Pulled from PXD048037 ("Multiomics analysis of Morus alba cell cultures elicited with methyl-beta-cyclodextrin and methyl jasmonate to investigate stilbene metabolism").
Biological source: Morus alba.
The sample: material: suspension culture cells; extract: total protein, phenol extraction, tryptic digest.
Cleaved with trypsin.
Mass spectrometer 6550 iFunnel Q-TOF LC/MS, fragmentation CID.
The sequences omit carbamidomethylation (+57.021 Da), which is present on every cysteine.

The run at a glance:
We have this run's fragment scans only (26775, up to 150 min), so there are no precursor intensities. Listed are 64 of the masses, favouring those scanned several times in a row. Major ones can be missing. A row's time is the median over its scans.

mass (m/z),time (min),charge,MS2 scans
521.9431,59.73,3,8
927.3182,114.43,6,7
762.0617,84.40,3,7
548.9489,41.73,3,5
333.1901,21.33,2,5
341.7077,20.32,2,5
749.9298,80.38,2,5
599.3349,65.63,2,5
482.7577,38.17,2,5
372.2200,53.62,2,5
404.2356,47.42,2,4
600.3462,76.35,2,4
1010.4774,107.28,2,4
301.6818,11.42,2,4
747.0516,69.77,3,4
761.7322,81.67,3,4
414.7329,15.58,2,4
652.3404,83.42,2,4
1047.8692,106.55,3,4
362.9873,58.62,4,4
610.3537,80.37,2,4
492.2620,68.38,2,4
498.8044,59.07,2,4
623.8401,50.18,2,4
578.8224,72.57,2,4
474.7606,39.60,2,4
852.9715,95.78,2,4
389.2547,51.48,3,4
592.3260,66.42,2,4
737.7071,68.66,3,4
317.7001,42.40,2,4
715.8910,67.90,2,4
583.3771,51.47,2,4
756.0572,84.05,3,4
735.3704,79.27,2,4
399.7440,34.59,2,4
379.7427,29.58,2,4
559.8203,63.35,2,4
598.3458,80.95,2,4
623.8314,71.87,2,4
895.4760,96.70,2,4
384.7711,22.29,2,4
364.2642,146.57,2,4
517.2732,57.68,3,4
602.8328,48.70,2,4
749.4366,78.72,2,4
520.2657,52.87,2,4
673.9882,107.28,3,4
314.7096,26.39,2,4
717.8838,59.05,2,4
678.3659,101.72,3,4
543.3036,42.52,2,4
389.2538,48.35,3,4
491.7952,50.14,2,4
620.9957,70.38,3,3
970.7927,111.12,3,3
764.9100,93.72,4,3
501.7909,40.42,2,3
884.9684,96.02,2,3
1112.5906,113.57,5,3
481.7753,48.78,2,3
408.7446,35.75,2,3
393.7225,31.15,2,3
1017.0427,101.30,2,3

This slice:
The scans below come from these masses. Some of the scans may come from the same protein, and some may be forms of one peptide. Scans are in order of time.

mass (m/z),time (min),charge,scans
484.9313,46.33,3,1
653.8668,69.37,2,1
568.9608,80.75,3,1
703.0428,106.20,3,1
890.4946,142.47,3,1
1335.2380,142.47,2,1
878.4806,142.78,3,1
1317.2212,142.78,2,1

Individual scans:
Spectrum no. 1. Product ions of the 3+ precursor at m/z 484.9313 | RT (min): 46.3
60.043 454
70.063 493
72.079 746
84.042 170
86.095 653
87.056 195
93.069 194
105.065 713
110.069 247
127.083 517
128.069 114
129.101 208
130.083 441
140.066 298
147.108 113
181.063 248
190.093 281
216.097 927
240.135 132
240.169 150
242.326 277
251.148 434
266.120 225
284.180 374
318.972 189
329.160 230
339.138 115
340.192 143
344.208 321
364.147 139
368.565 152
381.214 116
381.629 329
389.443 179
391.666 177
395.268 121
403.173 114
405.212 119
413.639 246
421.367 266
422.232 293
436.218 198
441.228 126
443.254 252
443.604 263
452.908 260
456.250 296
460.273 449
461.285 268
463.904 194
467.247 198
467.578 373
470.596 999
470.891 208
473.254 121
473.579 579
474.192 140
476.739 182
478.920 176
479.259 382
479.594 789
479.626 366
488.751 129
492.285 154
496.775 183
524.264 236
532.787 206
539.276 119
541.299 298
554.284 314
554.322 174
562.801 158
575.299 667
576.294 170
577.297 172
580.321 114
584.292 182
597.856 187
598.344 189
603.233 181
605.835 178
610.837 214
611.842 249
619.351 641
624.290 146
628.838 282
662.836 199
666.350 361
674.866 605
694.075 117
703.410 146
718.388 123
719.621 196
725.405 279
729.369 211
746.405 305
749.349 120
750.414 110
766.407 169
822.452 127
Fragment annotation: 60.043 (a1), 86.095 (immonium L/I), 110.069 (immonium H), 129.101 (y1-H2O), 216.097 (b2), 443.254 (y4-NH3), 460.273 (y4), 478.920 (precursor-H2O³⁺), 479.259 (precursor-NH3³⁺), 488.751 (b8-NH3²⁺), 524.264 (b9-NH3²⁺), 532.787 (b9²⁺), 554.284 (y9-NH3²⁺), 562.801 (y9²⁺), 575.299 (y5), 576.294 (b5-H2O), 580.321 (b10-H2O²⁺), 610.837 (y10-NH3²⁺), 619.351 (y10²⁺), 674.866 (y11-NH3²⁺), 729.369 (y6-NH3), 746.405 (y6)
Possible sequences: {"SQIHQLK[+43.0058]DAIEK": "high"}

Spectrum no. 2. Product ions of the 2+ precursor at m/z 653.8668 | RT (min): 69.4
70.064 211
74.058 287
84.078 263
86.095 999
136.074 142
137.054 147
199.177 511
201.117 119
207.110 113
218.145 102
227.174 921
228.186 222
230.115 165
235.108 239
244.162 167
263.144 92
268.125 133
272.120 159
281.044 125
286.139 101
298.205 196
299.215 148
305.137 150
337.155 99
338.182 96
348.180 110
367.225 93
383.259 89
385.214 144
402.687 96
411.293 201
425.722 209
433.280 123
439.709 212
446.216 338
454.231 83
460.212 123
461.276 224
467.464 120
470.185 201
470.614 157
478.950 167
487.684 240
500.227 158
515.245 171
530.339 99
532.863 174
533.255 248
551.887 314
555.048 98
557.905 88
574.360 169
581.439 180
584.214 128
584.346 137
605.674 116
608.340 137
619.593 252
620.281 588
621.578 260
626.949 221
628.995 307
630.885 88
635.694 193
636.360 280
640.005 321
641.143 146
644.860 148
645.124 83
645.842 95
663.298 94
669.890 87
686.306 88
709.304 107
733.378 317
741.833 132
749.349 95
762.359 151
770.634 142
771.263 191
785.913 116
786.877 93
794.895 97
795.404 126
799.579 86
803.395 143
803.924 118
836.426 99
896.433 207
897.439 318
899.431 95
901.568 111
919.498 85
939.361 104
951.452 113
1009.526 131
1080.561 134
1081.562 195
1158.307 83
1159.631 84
Fragment annotation: 70.064 (immonium P), 86.095 (immonium L/I), 136.074 (immonium Y), 199.177 (a2), 227.174 (b2), 411.293 (b4), 439.709 (y8-H2O²⁺), 446.216 (y4), 461.276 (int. LALY), 515.245 (y5-H2O), 533.255 (y5), 574.360 (b5), 620.281 (y6), 644.860 (precursor-H2O²⁺), 733.378 (y7), 896.433 (y8), 1009.526 (y9), 1080.561 (y10)
Possible sequences: {"LLALYLSSPDSK": "very high"}

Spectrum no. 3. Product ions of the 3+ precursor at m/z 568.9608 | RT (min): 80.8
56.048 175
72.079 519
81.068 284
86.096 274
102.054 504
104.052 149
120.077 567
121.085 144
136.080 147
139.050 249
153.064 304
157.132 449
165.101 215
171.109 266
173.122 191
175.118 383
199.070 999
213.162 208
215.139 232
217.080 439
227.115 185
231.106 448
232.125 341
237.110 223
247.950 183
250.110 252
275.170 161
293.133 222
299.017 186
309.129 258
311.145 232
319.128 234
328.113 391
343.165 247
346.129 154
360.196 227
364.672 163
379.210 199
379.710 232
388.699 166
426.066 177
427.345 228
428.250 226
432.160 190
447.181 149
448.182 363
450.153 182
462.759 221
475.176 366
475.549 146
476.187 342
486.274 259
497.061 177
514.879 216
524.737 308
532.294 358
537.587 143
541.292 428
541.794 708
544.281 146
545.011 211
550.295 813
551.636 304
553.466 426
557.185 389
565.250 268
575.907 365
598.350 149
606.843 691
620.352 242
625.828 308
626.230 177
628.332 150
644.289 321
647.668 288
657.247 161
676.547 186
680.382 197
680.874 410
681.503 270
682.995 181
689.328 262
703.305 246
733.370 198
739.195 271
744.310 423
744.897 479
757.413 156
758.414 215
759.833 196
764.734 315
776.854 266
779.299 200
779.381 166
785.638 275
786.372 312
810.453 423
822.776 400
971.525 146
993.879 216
Fragment annotation: 86.096 (immonium L/I), 102.054 (a1), 175.118 (y1), 199.070 (b2-H2O), 217.080 (b2), 328.113 (b3-H2O), 346.129 (b3), 379.210 (y6²⁺), 475.176 (b4-H2O), 486.274 (y8²⁺), 541.292 (y9-H2O²⁺), 541.794 (y9-NH3²⁺), 550.295 (y9²⁺), 606.843 (y10²⁺), 620.352 (y5), 680.382 (y11²⁺), 744.897 (y12²⁺), 757.413 (y6), 971.525 (y8)
Possible sequences: {"ESEFLQTLHFNALR": "very high"}

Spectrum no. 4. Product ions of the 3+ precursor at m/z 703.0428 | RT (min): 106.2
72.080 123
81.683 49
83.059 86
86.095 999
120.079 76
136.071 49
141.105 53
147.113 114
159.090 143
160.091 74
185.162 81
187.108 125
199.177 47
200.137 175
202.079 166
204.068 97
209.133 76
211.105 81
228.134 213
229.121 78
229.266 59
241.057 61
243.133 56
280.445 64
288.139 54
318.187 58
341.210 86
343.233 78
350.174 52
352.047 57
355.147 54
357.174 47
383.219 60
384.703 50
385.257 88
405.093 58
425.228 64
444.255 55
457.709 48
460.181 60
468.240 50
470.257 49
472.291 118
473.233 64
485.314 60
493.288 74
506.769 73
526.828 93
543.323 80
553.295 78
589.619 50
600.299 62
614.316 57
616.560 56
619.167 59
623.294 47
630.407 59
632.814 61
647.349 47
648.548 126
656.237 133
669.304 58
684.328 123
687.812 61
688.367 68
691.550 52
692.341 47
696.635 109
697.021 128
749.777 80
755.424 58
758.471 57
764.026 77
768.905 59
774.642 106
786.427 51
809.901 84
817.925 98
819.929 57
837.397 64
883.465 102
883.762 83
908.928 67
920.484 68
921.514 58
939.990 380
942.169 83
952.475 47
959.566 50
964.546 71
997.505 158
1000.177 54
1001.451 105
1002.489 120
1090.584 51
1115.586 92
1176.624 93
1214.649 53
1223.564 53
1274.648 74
Fragment annotation: 72.080 (immonium V), 86.095 (immonium L/I), 159.090 (immonium W), 211.105 (b2-H2O), 228.134 (y4-NH3²⁺), 229.121 (b2), 385.257 (y3), 460.181 (int. SEGW), 472.291 (y4), 543.323 (y5), 553.295 (b9²⁺), 697.021 (precursor-H2O³⁺), 786.427 (y7), 883.465 (y15²⁺), 939.990 (y16²⁺), 997.505 (y17²⁺), 1002.489 (y9), 1115.586 (y10), 1214.649 (y11)
Possible sequences: {"IDLEWVHVLSEGWASPIR": "very high"}

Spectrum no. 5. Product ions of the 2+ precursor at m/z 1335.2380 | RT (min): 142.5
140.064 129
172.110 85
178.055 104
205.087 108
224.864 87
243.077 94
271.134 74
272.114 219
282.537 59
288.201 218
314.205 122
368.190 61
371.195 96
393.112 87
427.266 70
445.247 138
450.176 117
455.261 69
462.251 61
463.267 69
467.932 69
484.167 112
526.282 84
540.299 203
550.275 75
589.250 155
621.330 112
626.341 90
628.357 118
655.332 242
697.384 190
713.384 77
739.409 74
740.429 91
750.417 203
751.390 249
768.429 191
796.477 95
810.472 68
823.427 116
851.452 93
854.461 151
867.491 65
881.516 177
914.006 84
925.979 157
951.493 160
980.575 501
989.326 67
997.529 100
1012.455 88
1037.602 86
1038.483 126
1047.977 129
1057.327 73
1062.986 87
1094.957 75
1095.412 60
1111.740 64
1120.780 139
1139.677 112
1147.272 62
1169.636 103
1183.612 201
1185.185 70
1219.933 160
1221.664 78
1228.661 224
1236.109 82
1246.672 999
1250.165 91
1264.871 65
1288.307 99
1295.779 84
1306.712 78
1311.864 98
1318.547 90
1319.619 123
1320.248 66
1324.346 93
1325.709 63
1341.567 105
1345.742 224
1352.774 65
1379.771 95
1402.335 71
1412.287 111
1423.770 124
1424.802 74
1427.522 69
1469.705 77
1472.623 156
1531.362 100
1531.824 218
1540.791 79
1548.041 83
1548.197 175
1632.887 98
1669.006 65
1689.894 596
Fragment annotation: 288.201 (y2), 371.195 (int. GAEI), 427.266 (a6), 445.247 (y4-NH3), 455.261 (b6), 655.332 (b8), 740.429 (a9), 750.417 (b9-H2O), 768.429 (b9), 851.452 (y7), 881.516 (b10), 980.575 (b11), 1037.602 (b12), 1228.661 (y11-H2O), 1246.672 (y11), 1306.712 (b14-H2O), 1345.742 (y12), 1423.770 (b15), 1531.824 (y13), 1632.887 (y14), 1689.894 (y15)
Possible sequences: {"ALAAAGAEILVGTWVPALNIFESSLR": "high"}

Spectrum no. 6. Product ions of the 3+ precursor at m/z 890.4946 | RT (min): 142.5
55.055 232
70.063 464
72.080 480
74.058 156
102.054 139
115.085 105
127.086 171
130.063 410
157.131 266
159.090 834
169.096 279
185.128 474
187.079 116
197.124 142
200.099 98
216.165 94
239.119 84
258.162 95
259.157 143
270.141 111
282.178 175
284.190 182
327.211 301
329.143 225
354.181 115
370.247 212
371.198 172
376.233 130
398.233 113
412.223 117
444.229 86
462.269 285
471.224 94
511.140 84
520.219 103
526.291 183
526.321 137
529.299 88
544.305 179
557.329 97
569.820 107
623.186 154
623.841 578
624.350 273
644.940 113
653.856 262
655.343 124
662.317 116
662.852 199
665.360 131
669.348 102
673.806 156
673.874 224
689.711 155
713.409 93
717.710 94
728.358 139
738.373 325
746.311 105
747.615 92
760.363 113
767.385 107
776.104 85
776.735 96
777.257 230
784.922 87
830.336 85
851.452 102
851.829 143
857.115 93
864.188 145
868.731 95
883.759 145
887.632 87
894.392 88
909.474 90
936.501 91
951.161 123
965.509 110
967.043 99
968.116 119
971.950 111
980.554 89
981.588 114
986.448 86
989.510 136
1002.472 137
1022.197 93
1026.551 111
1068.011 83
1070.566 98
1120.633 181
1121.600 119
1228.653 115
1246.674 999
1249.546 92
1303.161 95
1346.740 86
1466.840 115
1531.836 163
Same neutral mass as scan 5, at another charge and at about the same time. Recurring here: scan 5's b8, y7, y11 and y13.
Fragment annotation: 70.063 (immonium P), 72.080 (immonium V), 102.054 (immonium E), 157.131 (a2), 159.090 (immonium W), 185.128 (b2), 282.178 (int. PAL), 329.143 (int. AGAE), 398.233 (b5), 462.269 (y4), 526.291 (b7), 623.841 (y11²⁺), 655.343 (b8), 738.373 (y6), 851.452 (y7), 965.509 (y8), 1120.633 (b13-H2O), 1228.653 (y11-H2O), 1246.674 (y11), 1531.836 (y13)
Possible sequences: {"ALAAAGAEILVGTWVPALNIFESSLR": "high"}

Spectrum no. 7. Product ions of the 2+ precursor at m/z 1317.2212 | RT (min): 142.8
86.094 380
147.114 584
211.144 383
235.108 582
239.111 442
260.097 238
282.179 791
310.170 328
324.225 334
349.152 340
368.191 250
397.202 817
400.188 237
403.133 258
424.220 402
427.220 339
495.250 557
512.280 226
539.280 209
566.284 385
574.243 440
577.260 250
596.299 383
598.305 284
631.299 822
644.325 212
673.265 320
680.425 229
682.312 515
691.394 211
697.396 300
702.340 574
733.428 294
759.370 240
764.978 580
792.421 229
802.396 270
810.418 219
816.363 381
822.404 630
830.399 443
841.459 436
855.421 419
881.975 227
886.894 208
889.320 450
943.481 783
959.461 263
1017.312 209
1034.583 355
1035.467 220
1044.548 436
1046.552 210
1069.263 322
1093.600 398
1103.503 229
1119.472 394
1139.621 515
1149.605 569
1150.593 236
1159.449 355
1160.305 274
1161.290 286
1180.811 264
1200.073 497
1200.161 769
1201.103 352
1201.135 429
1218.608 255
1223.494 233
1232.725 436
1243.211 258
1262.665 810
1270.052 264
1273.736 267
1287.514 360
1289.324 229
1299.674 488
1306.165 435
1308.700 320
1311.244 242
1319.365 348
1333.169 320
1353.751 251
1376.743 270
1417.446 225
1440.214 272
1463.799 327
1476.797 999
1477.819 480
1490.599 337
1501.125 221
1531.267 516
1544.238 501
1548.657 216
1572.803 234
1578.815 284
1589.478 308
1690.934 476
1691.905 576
Fragment annotation: 86.094 (immonium L/I), 147.114 (y1), 235.108 (b2), 282.179 (int. PLA), 310.170 (y2), 424.220 (y3), 495.250 (y4), 566.284 (y5), 596.299 (int. PLADAQ), 631.299 (b6), 702.340 (b7), 822.404 (y7), 830.399 (b8), 943.481 (b9), 1034.583 (y9), 1044.548 (b10), 1139.621 (b11-H2O), 1149.605 (y10), 1200.161 (y22²⁺), 1262.665 (y11), 1308.700 (precursor-NH3²⁺), 1353.751 (b13-H2O), 1476.797 (y13), 1690.934 (y15)
Possible sequences: {"AYPLADAQLTITILDLVQQAANYK": "very high"}

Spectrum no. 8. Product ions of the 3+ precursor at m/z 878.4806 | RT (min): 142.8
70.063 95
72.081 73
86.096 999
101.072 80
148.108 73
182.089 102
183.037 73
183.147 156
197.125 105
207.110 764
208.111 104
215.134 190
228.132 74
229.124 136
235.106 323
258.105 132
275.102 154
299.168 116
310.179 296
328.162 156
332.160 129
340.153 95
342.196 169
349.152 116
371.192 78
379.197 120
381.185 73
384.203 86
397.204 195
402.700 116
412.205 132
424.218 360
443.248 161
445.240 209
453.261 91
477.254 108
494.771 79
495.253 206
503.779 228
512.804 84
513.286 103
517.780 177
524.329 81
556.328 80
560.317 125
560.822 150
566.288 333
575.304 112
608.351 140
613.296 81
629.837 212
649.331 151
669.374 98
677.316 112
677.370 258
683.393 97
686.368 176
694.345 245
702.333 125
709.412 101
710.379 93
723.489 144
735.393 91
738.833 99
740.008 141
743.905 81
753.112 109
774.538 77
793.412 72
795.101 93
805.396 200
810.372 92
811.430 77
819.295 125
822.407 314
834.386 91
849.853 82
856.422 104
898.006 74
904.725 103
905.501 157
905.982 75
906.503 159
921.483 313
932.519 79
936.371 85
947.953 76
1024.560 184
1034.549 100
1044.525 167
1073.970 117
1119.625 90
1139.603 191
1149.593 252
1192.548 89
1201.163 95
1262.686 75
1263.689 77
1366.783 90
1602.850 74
Same neutral mass as scan 7, at another charge and at about the same time. Shared peaks include that scan's b7, b10, y3, y4, y5, y7, y10 and y11.
Fragment annotation: 70.063 (immonium P), 72.081 (immonium V), 86.096 (immonium L/I), 207.110 (a2), 228.132 (int. VQ), 235.106 (b2), 258.105 (int. ADA), 310.179 (y2), 328.162 (int. QQA), 332.160 (b3), 371.192 (int. LADA), 397.204 (int. PLAD), 424.218 (y3), 443.248 (int. TILD), 445.240 (b4), 495.253 (y4), 517.780 (y9²⁺), 566.288 (y5), 575.304 (y10²⁺), 613.296 (b6-H2O), 677.316 (y6-NH3), 694.345 (y6), 702.333 (b7), 805.396 (y7-NH3), 822.407 (y7), 921.483 (y8), 1034.549 (y9), 1044.525 (b10), 1139.603 (b11-H2O), 1149.593 (y10), 1262.686 (y11), 1263.689 (y11+i)
Possible sequences: {"AYPLADAQLTITILDLVQQAANYK": "very high"}

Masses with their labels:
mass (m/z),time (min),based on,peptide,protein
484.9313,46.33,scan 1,SQIHQLK[+43.0058]DAIEK,NHP2-like protein 1 (W9QUF8)
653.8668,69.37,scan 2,LLALYLSSPDSK,Coatomer subunit epsilon (W9R7F8)
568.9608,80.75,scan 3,ESEFLQTLHFNALR,sulfate adenylyltransferase (W9RXT4)
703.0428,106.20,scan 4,IDLEWVHVLSEGWASPIR,sulfate adenylyltransferase (W9RXT4)
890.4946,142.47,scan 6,ALAAAGAEILVGTWVPALNIFESSLR,"Enoyl-[acyl-carrier-protein] reductase [NADH], chloroplastic (W9QYC5)"
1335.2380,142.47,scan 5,ALAAAGAEILVGTWVPALNIFESSLR,"Enoyl-[acyl-carrier-protein] reductase [NADH], chloroplastic (W9QYC5)"
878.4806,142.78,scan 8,AYPLADAQLTITILDLVQQAANYK,NHP2-like protein 1 (W9QUF8)
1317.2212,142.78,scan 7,AYPLADAQLTITILDLVQQAANYK,NHP2-like protein 1 (W9QUF8)

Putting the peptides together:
- Scans 1, 7 and 8: 2 peptides of NHP2-like protein 1 (L484_020742, W9QUF8, Morus notabilis). These scans cover residues 64-87 and 168-179 of its 182 residues.
- Scans 3 and 4: 2 peptides of sulfate adenylyltransferase (L484_013341, W9RXT4, Morus notabilis). These scans cover residues 88-105 and 110-123 of its 539 residues.